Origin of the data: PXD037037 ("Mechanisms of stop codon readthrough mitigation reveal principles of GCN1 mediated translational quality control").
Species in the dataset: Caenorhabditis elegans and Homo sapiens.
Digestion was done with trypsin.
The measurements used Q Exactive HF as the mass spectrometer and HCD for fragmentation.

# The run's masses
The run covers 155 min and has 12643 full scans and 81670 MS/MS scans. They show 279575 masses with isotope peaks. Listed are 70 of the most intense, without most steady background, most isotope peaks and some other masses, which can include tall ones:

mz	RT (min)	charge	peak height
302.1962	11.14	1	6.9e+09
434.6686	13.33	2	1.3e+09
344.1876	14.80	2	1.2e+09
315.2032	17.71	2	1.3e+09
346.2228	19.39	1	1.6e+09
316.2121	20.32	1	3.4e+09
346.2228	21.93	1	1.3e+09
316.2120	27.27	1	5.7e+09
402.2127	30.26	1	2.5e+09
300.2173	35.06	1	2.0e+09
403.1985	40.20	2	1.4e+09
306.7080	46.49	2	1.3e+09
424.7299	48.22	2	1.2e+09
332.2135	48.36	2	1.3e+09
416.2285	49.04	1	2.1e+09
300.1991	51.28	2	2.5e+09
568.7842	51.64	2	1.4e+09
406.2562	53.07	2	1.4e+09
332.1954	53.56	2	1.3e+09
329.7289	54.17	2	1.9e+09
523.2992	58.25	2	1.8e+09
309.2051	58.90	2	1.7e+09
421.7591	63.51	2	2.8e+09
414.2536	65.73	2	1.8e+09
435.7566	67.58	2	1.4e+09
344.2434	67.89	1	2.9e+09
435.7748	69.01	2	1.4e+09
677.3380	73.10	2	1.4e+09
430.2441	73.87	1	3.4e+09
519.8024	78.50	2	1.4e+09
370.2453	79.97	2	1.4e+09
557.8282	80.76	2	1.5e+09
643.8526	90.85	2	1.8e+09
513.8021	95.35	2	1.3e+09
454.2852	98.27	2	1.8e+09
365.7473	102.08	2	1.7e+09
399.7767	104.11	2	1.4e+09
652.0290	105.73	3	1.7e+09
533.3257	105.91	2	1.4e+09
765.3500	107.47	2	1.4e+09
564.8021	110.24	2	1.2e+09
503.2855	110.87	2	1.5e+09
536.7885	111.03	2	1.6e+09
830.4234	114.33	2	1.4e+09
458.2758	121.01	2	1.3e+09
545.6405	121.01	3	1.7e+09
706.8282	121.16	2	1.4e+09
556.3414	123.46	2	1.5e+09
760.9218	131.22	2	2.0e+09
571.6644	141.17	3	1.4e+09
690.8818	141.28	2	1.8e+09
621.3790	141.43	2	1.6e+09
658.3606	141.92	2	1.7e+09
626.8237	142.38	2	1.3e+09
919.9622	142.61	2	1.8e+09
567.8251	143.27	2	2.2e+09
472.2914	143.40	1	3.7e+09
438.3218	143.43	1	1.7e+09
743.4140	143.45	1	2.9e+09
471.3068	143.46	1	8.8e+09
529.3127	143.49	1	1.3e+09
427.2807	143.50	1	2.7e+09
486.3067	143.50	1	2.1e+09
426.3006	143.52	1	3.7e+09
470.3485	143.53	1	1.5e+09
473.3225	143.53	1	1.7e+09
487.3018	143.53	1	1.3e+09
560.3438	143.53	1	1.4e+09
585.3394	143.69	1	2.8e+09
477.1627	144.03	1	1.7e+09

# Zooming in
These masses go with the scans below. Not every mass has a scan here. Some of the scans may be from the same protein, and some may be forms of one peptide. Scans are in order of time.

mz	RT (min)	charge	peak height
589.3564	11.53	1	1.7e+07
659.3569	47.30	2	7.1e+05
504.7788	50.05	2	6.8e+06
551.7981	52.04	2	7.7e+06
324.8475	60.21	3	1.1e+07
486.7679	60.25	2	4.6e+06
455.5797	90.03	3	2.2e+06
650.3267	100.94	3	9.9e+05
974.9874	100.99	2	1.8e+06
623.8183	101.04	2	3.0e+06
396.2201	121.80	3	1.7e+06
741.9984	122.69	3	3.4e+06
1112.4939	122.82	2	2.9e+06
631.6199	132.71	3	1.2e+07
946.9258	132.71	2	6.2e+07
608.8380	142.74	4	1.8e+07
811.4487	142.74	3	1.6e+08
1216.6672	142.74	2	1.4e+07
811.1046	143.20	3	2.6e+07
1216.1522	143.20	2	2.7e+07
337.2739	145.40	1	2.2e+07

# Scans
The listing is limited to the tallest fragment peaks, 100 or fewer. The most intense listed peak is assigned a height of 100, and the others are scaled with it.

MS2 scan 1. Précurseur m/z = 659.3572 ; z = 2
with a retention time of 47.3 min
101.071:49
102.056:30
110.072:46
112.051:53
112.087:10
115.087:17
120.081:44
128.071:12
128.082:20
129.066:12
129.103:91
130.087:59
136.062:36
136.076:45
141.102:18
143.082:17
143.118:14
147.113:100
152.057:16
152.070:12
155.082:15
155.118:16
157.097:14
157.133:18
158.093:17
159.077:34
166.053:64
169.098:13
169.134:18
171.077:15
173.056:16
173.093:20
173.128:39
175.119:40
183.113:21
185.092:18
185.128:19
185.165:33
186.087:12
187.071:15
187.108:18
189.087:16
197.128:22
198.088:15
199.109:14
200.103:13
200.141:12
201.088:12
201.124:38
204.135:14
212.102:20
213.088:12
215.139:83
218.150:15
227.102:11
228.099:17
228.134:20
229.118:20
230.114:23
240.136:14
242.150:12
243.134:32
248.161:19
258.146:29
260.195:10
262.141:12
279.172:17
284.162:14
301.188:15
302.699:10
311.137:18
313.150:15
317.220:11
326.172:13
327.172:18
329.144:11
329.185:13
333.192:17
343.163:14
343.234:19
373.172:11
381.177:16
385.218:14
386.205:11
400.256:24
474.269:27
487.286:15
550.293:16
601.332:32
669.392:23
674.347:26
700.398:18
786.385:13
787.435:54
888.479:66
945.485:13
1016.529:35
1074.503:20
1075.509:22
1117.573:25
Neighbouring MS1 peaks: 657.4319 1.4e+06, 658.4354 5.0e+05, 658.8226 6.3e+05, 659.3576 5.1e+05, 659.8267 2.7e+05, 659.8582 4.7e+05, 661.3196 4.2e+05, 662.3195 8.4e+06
Explained peaks: 129.103 is y1-H2O, 130.087 is y1-NH3, 147.113 is y1, 173.128 is a2, 183.113 is b2-H2O, 201.124 is b2, 212.102 is internal-TGA-H2O, 230.114 is internal-TGA, 284.162 is b3-H2O, 343.234 is y3, 385.218 is y8-H2O 2+, 400.256 is y4, 487.286 is y5, 550.293 is y12-H2O 2+, 601.332 is y6, 700.398 is y7, 787.435 is y8, 888.479 is y9, 1016.529 is y11, 1117.573 is y12
Candidates:
1. LSTGATSVNSGPVK - almost certain, 99%

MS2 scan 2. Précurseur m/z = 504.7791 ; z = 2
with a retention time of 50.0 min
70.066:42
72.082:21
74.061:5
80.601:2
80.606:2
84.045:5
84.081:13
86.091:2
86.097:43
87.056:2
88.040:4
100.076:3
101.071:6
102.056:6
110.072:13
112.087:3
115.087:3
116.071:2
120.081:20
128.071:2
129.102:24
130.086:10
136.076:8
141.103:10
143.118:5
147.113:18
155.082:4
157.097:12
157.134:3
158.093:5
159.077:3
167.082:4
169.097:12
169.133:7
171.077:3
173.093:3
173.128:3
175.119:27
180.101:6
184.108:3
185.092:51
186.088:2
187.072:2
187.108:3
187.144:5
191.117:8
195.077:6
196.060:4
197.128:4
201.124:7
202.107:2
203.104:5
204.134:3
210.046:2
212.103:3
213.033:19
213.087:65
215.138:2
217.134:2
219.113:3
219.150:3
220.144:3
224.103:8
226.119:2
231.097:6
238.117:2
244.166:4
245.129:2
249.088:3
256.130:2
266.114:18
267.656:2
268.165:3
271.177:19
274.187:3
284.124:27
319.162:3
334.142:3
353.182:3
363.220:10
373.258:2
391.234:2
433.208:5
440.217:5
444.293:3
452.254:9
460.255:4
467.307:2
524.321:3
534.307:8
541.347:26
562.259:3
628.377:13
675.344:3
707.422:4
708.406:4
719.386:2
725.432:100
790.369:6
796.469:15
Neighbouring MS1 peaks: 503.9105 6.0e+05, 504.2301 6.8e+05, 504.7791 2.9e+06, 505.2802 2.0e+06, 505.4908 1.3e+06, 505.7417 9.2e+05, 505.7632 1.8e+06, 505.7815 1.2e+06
Explained peaks: 70.066 is imm P, 72.082 is imm V, 88.040 is a1, 112.087 is imm R-NH3, 141.103 is internal-PA-CO, 158.093 is y1-NH3, 169.097 is internal-PA, 175.119 is y1, 185.092 is a2, 195.077 is b2-H2O, 213.087 is b2, 256.130 is a3, 266.114 is b3-H2O, 268.165 is internal-PAV, 271.177 is y5 2+, 274.187 is y2, 284.124 is b3, 353.182 is internal-PAPS, 363.220 is y7 2+, 373.258 is y3, 444.293 is y4, 452.254 is internal-PSPAV, 524.321 is y5-NH3, 541.347 is y5, 628.377 is y6, 707.422 is y7-H2O, 708.406 is y7-NH3, 725.432 is y7, 796.469 is y8
Candidates:
1. DPAPSPAVVR - almost certain, 99%

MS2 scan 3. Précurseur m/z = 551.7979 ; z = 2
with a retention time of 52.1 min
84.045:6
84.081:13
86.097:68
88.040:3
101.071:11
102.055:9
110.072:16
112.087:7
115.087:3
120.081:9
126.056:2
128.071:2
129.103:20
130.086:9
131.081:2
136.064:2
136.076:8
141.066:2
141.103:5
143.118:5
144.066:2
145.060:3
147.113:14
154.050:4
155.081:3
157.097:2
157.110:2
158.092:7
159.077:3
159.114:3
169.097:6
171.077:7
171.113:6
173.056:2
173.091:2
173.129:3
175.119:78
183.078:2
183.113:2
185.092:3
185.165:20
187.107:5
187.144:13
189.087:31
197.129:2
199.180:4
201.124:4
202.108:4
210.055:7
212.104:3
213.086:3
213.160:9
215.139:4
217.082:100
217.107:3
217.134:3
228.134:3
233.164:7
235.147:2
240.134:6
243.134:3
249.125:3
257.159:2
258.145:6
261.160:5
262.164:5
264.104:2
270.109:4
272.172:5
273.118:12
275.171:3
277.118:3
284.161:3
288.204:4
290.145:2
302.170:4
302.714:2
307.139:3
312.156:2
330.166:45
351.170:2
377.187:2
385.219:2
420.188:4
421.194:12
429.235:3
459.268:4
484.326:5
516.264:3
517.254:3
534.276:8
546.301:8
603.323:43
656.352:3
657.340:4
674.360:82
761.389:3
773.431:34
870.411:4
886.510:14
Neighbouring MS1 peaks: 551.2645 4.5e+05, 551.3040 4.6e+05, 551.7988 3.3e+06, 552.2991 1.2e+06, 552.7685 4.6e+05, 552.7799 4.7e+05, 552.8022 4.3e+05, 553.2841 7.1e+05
Explained peaks: 84.045 is imm E-H2O, 86.097 is imm L/I, 102.055 is imm E, 112.087 is imm R-NH3, 143.118 is internal-VA-CO, 145.060 is internal-GS, 157.110 is y1-H2O, 158.092 is y1-NH3, 171.113 is internal-VA, 175.119 is y1, 185.165 is internal-LV-CO, 189.087 is a2, 213.160 is internal-LV, 215.139 is internal-EL-CO, 217.082 is b2, 228.134 is internal-NL, 243.134 is internal-EL, 273.118 is internal-AGSG, 288.204 is y2, 302.170 is a3, 312.156 is b3-H2O, 330.166 is b3, 385.219 is y3-NH3, 429.235 is b4, 459.268 is y4, 546.301 is y5, 603.323 is y6, 656.352 is y7-H2O, 674.360 is y7, 773.431 is y8, 886.510 is y9
Candidates:
1. SELVAGSGNLR - almost certain, 99%

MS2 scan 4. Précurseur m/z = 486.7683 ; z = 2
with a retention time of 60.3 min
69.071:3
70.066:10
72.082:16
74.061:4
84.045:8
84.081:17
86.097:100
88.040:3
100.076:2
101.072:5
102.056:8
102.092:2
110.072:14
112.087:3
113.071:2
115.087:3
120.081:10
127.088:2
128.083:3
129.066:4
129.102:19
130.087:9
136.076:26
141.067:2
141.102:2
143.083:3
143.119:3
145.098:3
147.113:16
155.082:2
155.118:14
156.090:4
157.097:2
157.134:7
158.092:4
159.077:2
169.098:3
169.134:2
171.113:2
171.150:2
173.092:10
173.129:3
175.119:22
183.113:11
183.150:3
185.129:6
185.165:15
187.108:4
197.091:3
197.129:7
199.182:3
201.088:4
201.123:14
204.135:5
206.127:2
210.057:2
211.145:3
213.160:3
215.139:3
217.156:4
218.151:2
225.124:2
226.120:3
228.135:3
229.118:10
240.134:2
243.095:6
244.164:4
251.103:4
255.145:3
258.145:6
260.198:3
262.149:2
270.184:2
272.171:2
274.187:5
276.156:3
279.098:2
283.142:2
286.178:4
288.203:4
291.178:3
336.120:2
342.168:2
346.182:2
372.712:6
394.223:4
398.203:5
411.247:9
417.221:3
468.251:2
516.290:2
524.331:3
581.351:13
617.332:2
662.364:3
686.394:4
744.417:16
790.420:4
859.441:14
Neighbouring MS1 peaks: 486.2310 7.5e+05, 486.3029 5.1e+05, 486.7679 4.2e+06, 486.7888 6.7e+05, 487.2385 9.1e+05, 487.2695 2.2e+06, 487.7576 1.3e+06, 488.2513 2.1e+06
Explained peaks: 72.082 is imm V, 86.097 is imm L/I, 88.040 is imm D, 110.072 is imm H, 112.087 is imm R-NH3, 136.076 is imm Y, 143.119 is internal-GI-CO, 158.092 is y1-NH3, 171.113 is internal-GI, 175.119 is y1, 201.123 is a2, 229.118 is b2, 251.103 is internal-DY-CO, 274.187 is y2, 279.098 is internal-DY, 291.178 is y5 2+, 336.120 is internal-DYG, 372.712 is y6 2+, 394.223 is y3-NH3, 411.247 is y3, 524.331 is y4, 581.351 is y5, 744.417 is y6, 859.441 is y7
Candidates:
1. IDYGIHVR - almost certain, 99%

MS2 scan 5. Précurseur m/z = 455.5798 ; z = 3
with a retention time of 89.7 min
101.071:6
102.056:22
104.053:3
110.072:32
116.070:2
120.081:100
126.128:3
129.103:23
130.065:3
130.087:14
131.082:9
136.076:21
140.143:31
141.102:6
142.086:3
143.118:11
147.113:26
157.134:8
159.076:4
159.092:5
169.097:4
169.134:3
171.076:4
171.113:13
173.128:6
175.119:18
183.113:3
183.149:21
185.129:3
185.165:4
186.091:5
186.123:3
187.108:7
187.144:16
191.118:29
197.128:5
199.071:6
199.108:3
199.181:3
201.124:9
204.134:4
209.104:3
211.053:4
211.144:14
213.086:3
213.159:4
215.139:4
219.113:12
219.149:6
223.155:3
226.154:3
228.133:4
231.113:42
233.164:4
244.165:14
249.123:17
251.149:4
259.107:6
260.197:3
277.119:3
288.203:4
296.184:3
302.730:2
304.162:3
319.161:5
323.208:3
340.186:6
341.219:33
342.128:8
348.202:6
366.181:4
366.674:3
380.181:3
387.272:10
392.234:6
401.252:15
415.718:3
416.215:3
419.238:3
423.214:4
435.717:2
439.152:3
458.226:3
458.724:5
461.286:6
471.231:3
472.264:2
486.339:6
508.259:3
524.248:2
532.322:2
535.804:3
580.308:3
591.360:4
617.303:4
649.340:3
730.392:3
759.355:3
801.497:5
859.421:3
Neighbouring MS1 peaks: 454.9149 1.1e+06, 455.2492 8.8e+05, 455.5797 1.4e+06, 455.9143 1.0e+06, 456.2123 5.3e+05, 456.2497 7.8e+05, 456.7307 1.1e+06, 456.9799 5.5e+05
Explained peaks: 102.056 is a1, 110.072 is imm H, 120.081 is imm F, 129.103 is y1-H2O, 130.087 is y1-NH3, 147.113 is y1, 171.113 is y3 2+, 226.154 is y2-H2O, 244.165 is y2, 249.123 is a2, 259.107 is b2-H2O, 277.119 is b2, 296.184 is y5 2+, 323.208 is y3-H2O, 341.219 is y3, 348.202 is internal-PIH, 401.252 is y7 2+, 419.238 is internal-APIH, 461.286 is internal-PIHL, 535.804 is y10-H2O 2+, 591.360 is y5, 801.497 is y7
Candidates:
1. EFESAPIHLPPK - almost certain, 99%

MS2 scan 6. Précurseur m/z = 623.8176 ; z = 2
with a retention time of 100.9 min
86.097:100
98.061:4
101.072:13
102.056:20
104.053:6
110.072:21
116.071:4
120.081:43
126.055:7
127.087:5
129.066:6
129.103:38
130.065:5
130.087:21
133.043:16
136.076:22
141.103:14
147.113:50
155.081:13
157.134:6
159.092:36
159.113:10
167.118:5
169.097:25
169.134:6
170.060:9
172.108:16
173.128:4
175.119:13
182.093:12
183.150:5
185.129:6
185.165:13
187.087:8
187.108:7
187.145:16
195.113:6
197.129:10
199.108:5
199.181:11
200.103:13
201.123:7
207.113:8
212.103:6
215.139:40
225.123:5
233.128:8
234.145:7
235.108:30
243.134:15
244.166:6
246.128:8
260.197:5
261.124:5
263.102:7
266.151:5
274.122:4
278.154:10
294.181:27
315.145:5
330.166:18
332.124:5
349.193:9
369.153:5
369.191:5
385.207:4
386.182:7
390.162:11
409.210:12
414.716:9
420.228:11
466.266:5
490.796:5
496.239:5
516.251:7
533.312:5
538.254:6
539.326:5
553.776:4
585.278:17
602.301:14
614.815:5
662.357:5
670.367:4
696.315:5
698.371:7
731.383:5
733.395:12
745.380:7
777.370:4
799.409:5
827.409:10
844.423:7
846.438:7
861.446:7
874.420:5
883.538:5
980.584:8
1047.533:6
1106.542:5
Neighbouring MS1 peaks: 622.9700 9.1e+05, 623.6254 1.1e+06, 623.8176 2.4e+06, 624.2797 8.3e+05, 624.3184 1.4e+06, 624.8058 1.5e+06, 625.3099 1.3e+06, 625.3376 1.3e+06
Explained peaks: 86.097 is imm L/I, 101.072 is a1, 102.056 is imm E, 104.053 is imm M, 129.103 is y1-H2O, 130.087 is y1-NH3, 147.113 is y1, 159.092 is imm W, 172.108 is a2, 182.093 is b2-H2O, 200.103 is b2, 261.124 is y2-NH3, 274.122 is internal-AAM, 278.154 is y2, 349.193 is y3, 369.153 is b3-NH3, 385.207 is internal-AEIA, 386.182 is b3, 420.228 is y4, 496.239 is b4-H2O, 533.312 is y5, 585.278 is b5, 614.815 is prec-H2O 2+, 662.357 is y6, 696.315 is b6-H2O, 733.395 is y7, 799.409 is a7, 827.409 is b7, 844.423 is y8-NH3, 861.446 is y8, 1047.533 is y9
Candidates:
1. QAWQAEIAAMK - almost certain, 99%

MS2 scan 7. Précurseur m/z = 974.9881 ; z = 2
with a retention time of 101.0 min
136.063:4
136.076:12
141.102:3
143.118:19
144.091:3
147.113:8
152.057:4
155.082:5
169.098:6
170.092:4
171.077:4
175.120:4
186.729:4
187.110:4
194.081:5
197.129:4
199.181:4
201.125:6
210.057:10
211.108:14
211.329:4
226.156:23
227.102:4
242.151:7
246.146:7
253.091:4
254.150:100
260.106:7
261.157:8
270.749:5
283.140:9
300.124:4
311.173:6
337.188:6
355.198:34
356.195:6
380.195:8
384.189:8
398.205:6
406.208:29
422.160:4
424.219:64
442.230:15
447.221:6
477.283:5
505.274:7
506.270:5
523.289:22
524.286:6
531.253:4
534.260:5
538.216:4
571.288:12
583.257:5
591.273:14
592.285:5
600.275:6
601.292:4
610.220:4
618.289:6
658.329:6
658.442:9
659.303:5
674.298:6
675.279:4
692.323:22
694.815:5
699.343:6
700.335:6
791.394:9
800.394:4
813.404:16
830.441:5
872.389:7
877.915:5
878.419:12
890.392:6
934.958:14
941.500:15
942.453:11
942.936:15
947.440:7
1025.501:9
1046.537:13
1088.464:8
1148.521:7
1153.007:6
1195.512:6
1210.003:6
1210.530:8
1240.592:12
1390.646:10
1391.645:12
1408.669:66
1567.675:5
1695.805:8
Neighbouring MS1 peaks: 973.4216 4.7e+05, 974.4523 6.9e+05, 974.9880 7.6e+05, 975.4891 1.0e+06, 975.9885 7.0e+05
Explained peaks: 141.102 is internal-PA-CO, 147.113 is y1, 169.098 is internal-PA, 187.110 is internal-SV, 197.129 is internal-VP, 201.125 is internal-VT, 226.156 is a2, 254.150 is b2, 261.157 is y2, 283.140 is internal-PAN, 337.188 is b3-H2O, 355.198 is b3, 384.189 is internal-PANT, 424.219 is b4-H2O, 442.230 is b4, 447.221 is y4, 523.289 is b5-H2O, 534.260 is y5, 591.273 is y6, 618.289 is internal-PANTFS, 692.323 is y7, 791.394 is y8, 878.419 is y9, 1025.501 is y10, 1240.592 is y12, 1390.646 is y14-H2O, 1391.645 is y14-NH3, 1408.669 is y14, 1695.805 is y17
Candidates:
1. (+26)-VQTSVPANTFSVTGSADNK - highly likely, 90%

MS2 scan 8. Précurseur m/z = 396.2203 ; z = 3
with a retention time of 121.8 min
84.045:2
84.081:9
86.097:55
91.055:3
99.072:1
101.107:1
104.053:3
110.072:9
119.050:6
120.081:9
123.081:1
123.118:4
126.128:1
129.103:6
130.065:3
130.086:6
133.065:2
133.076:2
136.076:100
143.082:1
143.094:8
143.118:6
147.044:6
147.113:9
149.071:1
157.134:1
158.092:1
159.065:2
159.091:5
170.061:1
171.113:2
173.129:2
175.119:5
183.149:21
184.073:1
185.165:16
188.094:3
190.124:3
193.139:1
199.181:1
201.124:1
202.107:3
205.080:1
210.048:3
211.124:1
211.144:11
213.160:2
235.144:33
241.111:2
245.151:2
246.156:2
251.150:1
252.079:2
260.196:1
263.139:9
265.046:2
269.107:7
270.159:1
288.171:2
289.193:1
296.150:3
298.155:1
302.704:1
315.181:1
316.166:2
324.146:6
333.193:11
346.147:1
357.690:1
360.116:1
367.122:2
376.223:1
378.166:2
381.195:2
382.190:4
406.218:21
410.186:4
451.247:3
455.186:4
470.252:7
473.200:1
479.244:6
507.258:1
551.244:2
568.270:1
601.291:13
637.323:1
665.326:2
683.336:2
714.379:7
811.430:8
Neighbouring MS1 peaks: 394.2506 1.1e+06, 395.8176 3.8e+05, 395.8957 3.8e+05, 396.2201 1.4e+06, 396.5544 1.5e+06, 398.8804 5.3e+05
Explained peaks: 84.081 is imm K-NH3, 86.097 is imm L/I, 101.107 is imm K, 104.053 is imm M, 110.072 is imm H, 129.103 is y1-H2O, 130.086 is y1-NH3, 136.076 is imm Y, 147.113 is y1, 159.091 is imm W, 183.149 is internal-IP-CO, 185.165 is internal-VI-CO, 211.144 is internal-IP, 213.160 is internal-VI, 235.144 is a2, 241.111 is internal-MH-CO, 263.139 is b2, 269.107 is internal-MH, 296.150 is internal-HW-CO, 315.181 is y2-H2O, 316.166 is y2-NH3, 324.146 is internal-HW, 333.193 is y2, 357.690 is y5 2+, 376.223 is b3, 382.190 is internal-IMH, 406.218 is y6 2+, 455.186 is internal-MHW, 470.252 is y3, 479.244 is internal-PIMH, 568.270 is internal-IMHW, 601.291 is y4, 665.326 is internal-PIMHW, 714.379 is y5, 811.430 is y6
Candidates:
1. YVIPIMHWK - almost certain, 99%

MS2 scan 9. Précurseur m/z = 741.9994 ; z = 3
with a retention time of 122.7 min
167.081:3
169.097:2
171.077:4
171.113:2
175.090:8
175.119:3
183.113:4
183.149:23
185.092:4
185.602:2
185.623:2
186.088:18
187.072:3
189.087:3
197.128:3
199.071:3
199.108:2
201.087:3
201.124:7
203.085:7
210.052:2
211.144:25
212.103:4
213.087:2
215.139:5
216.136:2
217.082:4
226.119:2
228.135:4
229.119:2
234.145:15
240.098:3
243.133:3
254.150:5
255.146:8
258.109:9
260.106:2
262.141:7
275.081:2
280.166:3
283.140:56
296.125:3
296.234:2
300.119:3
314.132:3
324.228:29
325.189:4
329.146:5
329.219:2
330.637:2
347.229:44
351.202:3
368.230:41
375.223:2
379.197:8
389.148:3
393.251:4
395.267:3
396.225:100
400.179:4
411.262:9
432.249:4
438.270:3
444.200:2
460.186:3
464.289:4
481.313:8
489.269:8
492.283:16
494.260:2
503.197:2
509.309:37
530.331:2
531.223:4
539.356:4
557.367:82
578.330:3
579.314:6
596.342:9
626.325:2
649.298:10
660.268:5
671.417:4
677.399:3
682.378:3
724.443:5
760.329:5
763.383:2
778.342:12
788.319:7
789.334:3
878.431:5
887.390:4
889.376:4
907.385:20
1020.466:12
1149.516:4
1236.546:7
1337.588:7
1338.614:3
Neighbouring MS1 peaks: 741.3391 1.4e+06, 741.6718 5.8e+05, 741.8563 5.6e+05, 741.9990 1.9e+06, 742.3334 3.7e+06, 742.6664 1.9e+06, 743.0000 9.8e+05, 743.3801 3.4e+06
Explained peaks: 175.090 is a2, 203.085 is b2, 260.106 is b3, 262.141 is y2, 375.223 is y3, 389.148 is b4, 432.249 is y4, 460.186 is b5, 489.269 is y5, 531.223 is b6, 649.298 is y6, 660.268 is b7, 760.329 is y7-H2O, 778.342 is y7, 788.319 is b8, 887.390 is b9, 889.376 is y8-H2O, 907.385 is y8, 1020.466 is y9, 1149.516 is y10, 1236.546 is y11, 1337.588 is y12
Candidates:
1. MAGEAAEQVTSEIEEC(cam)GGLDK - almost certain, 99%

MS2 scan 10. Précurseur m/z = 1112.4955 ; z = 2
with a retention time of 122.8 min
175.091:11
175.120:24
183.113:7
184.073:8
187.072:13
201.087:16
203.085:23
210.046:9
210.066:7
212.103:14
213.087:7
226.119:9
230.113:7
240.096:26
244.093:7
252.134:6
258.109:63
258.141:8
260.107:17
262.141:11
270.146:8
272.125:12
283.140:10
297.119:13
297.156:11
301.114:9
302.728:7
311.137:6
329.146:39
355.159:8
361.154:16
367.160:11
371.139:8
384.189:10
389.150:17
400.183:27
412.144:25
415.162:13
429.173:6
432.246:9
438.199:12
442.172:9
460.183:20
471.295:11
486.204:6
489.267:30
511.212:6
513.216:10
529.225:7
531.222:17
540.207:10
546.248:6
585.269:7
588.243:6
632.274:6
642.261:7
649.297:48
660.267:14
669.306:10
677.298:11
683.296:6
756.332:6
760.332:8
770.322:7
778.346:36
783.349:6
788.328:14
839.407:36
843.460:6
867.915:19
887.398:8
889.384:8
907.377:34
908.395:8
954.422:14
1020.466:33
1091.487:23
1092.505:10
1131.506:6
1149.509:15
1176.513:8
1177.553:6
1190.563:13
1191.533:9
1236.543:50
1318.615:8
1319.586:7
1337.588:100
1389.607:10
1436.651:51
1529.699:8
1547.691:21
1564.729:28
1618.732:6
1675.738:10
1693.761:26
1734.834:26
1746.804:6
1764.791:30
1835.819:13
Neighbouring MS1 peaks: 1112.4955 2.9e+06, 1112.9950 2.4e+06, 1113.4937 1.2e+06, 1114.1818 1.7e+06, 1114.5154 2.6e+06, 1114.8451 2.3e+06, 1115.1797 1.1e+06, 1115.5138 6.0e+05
Same neutral mass as scan 9, in a different charge state and at about the same time. Shared peaks include that scan's y5, y6, y7, y8, y9, y10, y11 and y12.
Explained peaks: 175.091 is a2, 187.072 is internal-GE, 201.087 is internal-EA, 203.085 is b2, 230.113 is internal-EQ-CO, 240.096 is internal-EQ-H2O, 258.109 is internal-EQ, 260.107 is b3, 262.141 is y2, 272.125 is internal-EAA, 311.137 is internal-AEQ-H2O, 329.146 is internal-AEQ, 361.154 is a4, 371.139 is b4-H2O, 389.150 is b4, 400.183 is internal-AAEQ, 432.246 is y4, 442.172 is b5-H2O, 460.183 is b5, 489.267 is y5, 513.216 is b6-H2O, 531.222 is b6, 632.274 is y6-NH3, 642.261 is b7-H2O, 649.297 is y6, 660.267 is b7, 669.306 is y12 2+, 760.332 is y7-H2O, 770.322 is b8-H2O, 778.346 is y7, 788.328 is b8, 887.398 is b9, 889.384 is y8-H2O, 907.377 is y8, 1020.466 is y9, 1131.506 is y10-H2O, 1149.509 is y10, 1236.543 is y11, 1319.586 is y12-H2O, 1337.588 is y12, 1436.651 is y13, 1547.691 is y14-NH3, 1564.729 is y14, 1675.738 is y15-H2O, 1693.761 is y15, 1746.804 is y16-H2O, 1764.791 is y16, 1835.819 is y17
Candidates:
1. MAGEAAEQVTSEIEEC(cam)GGLDK - almost certain, 99%

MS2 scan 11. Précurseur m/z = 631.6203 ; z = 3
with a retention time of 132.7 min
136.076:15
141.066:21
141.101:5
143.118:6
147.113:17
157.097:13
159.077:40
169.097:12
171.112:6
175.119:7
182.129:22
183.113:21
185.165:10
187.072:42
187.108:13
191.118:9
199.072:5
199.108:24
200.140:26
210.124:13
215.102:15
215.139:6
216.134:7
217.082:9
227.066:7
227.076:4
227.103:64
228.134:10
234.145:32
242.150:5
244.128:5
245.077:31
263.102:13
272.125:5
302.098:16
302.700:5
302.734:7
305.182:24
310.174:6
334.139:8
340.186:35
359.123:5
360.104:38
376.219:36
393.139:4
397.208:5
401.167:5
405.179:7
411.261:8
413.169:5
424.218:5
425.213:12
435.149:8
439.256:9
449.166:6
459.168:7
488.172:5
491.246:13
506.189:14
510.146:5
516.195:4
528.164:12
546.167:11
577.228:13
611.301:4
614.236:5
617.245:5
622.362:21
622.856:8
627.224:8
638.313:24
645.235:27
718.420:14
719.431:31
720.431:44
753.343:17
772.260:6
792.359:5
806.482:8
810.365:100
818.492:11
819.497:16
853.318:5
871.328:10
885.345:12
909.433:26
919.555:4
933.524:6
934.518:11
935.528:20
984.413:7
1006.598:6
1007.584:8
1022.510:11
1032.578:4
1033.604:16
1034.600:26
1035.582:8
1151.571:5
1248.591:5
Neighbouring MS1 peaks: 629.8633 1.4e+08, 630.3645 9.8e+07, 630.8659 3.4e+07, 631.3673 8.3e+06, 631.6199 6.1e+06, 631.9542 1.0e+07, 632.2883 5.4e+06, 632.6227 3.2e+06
Explained peaks: 147.113 is y1, 159.077 is a2, 187.072 is b2, 216.134 is y2-H2O, 234.145 is y2, 272.125 is internal-VGD, 302.098 is b3, 305.182 is y3, 334.139 is internal-FDA, 340.186 is internal-PEL, 360.104 is internal-DED, 376.219 is y4, 405.179 is internal-FDAA, 435.149 is internal-GDFD, 439.256 is internal-VPEL, 449.166 is internal-DFDA, 491.246 is y5, 528.164 is b5-H2O, 546.167 is b5, 611.301 is internal-PELVGD, 617.245 is a6, 627.224 is b6-H2O, 638.313 is y6, 645.235 is b6, 753.343 is y7, 792.359 is y8-H2O, 810.365 is y8, 853.318 is b8-H2O, 871.328 is b8, 909.433 is y9, 984.413 is b9, 1022.510 is y10, 1151.571 is y11
Candidates:
1. GEDEDVPELVGDFDAASK - almost certain, 99%

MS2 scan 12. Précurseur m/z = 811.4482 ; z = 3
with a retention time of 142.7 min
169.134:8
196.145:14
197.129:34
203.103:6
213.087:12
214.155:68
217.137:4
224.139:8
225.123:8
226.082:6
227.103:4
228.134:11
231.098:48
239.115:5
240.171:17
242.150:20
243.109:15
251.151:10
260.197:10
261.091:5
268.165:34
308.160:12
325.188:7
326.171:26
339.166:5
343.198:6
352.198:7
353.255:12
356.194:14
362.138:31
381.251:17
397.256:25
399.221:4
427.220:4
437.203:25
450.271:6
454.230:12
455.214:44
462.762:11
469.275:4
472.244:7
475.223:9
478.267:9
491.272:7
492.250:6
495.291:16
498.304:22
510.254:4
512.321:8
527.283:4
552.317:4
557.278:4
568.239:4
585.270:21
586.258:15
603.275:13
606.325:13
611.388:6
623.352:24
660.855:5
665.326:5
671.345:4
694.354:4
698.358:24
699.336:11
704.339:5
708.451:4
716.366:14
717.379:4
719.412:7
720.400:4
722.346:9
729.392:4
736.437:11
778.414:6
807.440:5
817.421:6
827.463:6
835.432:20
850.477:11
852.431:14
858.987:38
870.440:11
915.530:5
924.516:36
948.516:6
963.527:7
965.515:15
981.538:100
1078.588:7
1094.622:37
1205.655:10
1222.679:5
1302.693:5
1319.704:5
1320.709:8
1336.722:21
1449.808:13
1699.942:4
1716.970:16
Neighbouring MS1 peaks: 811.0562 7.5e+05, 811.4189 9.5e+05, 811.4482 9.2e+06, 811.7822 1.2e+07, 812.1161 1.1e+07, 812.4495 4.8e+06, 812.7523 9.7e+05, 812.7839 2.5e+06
Explained peaks: 203.103 is internal-TE-CO, 213.087 is internal-TE-H2O, 214.155 is a2, 224.139 is b2-H2O, 225.123 is b2-NH3, 227.103 is internal-PE, 228.134 is internal-LN, 231.098 is internal-TE, 239.115 is internal-TH, 242.150 is b2, 243.109 is internal-NQ, 251.151 is internal-HL, 260.197 is y2, 261.091 is internal-EM, 268.165 is internal-LPG, 325.188 is b3-H2O, 326.171 is b3-NH3, 343.198 is b3, 352.198 is internal-LTH, 356.194 is internal-LNQ, 362.138 is internal-TEM, 381.251 is internal-LPGI, 397.256 is y3, 427.220 is internal-PESL, 454.230 is b4-H2O, 455.214 is b4-NH3, 462.762 is y8 2+, 469.275 is internal-ILNQ, 472.244 is b4, 475.223 is internal-ITEM, 491.272 is y9 2+, 495.291 is internal-PGILN, 498.304 is y4, 585.270 is b5-H2O, 586.258 is b5-NH3, 611.388 is y5, 623.352 is internal-PGILNQ, 665.326 is internal-PESLTH, 698.358 is b6-H2O, 699.336 is b6-NH3, 716.366 is b6, 827.463 is y7, 850.477 is y16-NH3 2+, 852.431 is b8-H2O, 858.987 is y16 2+, 870.440 is b8, 915.530 is y17 2+, 924.516 is y8, 963.527 is y9-H2O, 965.515 is b9-H2O, 981.538 is y9, 1078.588 is b10-H2O, 1094.622 is y10, 1205.655 is y11-NH3, 1222.679 is y11, 1319.704 is y12-NH3, 1320.709 is b12-H2O, 1336.722 is y12, 1449.808 is y13, 1699.942 is y16-NH3, 1716.970 is y16
Candidates:
1. QITEMLPGILNQLGPESLTHLK - almost certain, 99%

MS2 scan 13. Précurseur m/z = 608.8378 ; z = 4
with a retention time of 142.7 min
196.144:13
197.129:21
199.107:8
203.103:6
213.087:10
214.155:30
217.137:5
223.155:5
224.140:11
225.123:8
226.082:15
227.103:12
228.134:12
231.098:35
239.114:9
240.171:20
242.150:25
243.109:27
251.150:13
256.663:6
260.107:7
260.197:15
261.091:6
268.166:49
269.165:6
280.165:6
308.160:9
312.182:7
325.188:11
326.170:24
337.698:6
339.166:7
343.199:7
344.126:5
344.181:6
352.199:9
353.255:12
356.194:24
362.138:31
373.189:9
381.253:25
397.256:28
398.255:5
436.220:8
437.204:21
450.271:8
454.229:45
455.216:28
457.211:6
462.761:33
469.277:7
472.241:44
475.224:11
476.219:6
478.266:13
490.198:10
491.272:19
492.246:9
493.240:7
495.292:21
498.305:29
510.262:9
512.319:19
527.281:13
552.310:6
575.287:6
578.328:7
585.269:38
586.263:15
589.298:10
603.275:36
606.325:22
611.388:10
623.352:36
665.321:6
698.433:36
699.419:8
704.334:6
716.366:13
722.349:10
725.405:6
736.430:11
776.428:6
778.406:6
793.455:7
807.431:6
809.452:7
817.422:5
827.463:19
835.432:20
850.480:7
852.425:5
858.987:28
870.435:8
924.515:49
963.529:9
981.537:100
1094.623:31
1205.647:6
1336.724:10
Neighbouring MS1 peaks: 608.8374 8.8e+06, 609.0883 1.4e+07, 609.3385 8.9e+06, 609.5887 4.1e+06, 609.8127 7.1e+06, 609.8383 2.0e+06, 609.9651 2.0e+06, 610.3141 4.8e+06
The same neutral mass as scan 12, at another charge and at about the same time. Shared peaks include that scan's y7, y8, y8 2+, y9, y9 2+, y10, y12 and y16 2+.
Explained peaks: 199.107 is internal-PE-CO, 203.103 is internal-TE-CO, 213.087 is internal-TE-H2O, 214.155 is a2, 223.155 is internal-HL-CO, 224.140 is b2-H2O, 225.123 is b2-NH3, 227.103 is internal-PE, 228.134 is internal-LN, 231.098 is internal-TE, 239.114 is internal-TH, 242.150 is b2, 243.109 is internal-NQ, 251.150 is internal-HL, 260.197 is y2, 261.091 is internal-EM, 268.166 is internal-LPG, 325.188 is b3-H2O, 326.170 is b3-NH3, 343.199 is b3, 344.126 is internal-TEM-H2O, 344.181 is internal-ITE, 352.199 is internal-LTH, 356.194 is internal-LNQ, 362.138 is internal-TEM, 381.253 is internal-LPGI, 397.256 is y3, 454.229 is b4-H2O, 455.216 is b4-NH3, 462.761 is y8 2+, 469.277 is internal-ILNQ, 472.241 is b4, 475.224 is internal-ITEM, 491.272 is y9 2+, 495.292 is internal-PGILN, 498.305 is y4, 575.287 is a5, 585.269 is b5-H2O, 603.275 is b5, 611.388 is y5, 623.352 is internal-PGILNQ, 665.321 is internal-PESLTH, 716.366 is b6, 725.405 is y13 2+, 809.452 is y7-H2O, 827.463 is y7, 850.480 is y16-NH3 2+, 852.425 is b8-H2O, 858.987 is y16 2+, 870.435 is b8, 924.515 is y8, 963.529 is y9-H2O, 981.537 is y9, 1094.623 is y10, 1205.647 is y11-NH3, 1336.724 is y12
Candidates:
1. QITEMLPGILNQLGPESLTHLK - almost certain, 99%

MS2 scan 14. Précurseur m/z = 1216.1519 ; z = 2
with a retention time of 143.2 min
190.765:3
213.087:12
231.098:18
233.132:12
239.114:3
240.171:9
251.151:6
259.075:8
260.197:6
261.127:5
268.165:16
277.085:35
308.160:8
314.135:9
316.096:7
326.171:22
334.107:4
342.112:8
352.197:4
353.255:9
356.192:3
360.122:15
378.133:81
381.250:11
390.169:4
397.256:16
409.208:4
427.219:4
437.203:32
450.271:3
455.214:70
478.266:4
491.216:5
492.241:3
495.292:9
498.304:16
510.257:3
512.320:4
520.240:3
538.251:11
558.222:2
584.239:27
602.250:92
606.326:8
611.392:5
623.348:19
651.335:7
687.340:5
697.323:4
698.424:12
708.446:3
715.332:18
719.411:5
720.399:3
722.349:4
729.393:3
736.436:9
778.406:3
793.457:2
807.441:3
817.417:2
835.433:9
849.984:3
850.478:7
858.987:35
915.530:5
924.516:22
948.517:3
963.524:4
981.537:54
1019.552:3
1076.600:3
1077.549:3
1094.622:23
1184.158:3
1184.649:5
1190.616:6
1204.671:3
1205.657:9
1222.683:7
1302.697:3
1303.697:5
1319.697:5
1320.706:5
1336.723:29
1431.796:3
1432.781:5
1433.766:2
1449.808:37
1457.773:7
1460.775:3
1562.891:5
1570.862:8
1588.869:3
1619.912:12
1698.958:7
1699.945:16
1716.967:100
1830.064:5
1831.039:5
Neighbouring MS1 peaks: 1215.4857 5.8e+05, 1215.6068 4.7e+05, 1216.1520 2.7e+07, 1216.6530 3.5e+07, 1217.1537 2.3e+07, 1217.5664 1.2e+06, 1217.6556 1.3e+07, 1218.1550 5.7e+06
Compared with scan 13, this peptide measures about 1.03 Da lighter. The peaks in common include that scan's y3, y4, y5, y8, y9, y10, y12 and y16 2+. Shifted by that mass: that scan's b5 to 602.250, b6 to 715.332.
Explained peaks: 213.087 is internal-TE-H2O, 231.098 is internal-TE, 233.132 is internal-M(ox)L-CO, 239.114 is internal-TH, 251.151 is internal-HL, 259.075 is internal-EM(ox)-H2O, 260.197 is y2, 261.127 is internal-M(ox)L, 268.165 is internal-LPG, 277.085 is internal-EM(ox), 308.160 is b3-H2O, 314.135 is internal-PES, 326.171 is b3, 352.197 is internal-LTH, 356.192 is internal-LNQ, 360.122 is internal-TEM(ox)-H2O, 378.133 is internal-TEM(ox), 381.250 is internal-LPGI, 390.169 is internal-EM(ox)L, 397.256 is y3, 427.219 is a4, 437.203 is b4-H2O, 455.214 is b4, 491.216 is internal-ITEM(ox), 495.292 is internal-PGILN, 498.304 is y4, 538.251 is b5-CH4SO, 584.239 is b5-H2O, 602.250 is b5, 611.392 is y5, 623.348 is internal-PGILNQ, 651.335 is b6-CH4SO, 687.340 is a6, 697.323 is b6-H2O, 698.424 is y6, 715.332 is b6, 849.984 is y16-H2O 2+, 850.478 is y16-NH3 2+, 858.987 is y16 2+, 915.530 is y17 2+, 924.516 is y8, 963.524 is y9-H2O, 981.537 is y9, 1094.622 is y10, 1184.158 is prec-CH4SO 2+, 1204.671 is y11-H2O, 1205.657 is y11-NH3, 1222.683 is y11, 1319.697 is y12-NH3, 1320.706 is y12-NH3 M+1, 1336.723 is y12, 1431.796 is y13-H2O, 1432.781 is y13-NH3, 1449.808 is y13, 1562.891 is y14, 1619.912 is y15, 1698.958 is y16-H2O, 1699.945 is y16-NH3, 1716.967 is y16, 1830.064 is y17
Candidates:
1. (pyro)-QITEM(ox)LPGILNQLGPESLTHLK - almost certain, 99%

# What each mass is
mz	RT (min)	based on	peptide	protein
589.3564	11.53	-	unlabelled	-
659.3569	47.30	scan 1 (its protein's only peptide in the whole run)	LSTGATSVNSGPVK	dpl-1 (rests on one peptide)
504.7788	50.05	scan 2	DPAPSPAVVR	ima-3
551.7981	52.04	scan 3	SELVAGSGNLR	pmp-2
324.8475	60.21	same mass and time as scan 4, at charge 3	IDYGIHVR	map-2
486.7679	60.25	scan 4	IDYGIHVR	map-2
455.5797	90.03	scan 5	EFESAPIHLPPK	Bms1-type G domain-containing protein (Q9N306)
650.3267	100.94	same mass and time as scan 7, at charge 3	(+26)-VQTSVPANTFSVTGSADNK	icd-1
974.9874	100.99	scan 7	(+26)-VQTSVPANTFSVTGSADNK	icd-1
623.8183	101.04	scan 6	QAWQAEIAAMK	map-2
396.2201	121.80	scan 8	YVIPIMHWK	rbpl-1
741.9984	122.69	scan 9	MAGEAAEQVTSEIEEC(cam)GGLDK	ima-3
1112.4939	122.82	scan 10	MAGEAAEQVTSEIEEC(cam)GGLDK	ima-3
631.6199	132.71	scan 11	GEDEDVPELVGDFDAASK	icd-1
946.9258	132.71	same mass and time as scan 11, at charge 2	GEDEDVPELVGDFDAASK	icd-1
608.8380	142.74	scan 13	QITEMLPGILNQLGPESLTHLK	icd-1
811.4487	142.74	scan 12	QITEMLPGILNQLGPESLTHLK	icd-1
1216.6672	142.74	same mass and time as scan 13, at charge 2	QITEMLPGILNQLGPESLTHLK	icd-1
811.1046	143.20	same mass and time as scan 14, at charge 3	(pyro)-QITEM(ox)LPGILNQLGPESLTHLK	icd-1
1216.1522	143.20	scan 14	(pyro)-QITEM(ox)LPGILNQLGPESLTHLK	icd-1
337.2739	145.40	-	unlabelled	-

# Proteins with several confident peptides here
- Scans 2, 9 and 10: 2 peptides of Importin subunit alpha-3 (ima-3, Q19969). These scans cover residues 225-234 and 434-454 of its 514 residues.
- Scans 4 and 6: 2 peptides of Methionine aminopeptidase 2 (map-2, H1UBK1). These scans cover residues 94-104 and 238-245 of its 468 residues.
- Scans 7, 11, 12, 13 and 14: 3 peptides of Transcription factor BTF3 homolog (icd-1, Q18885). These scans cover residues 81-121 and 136-153 of its 161 residues.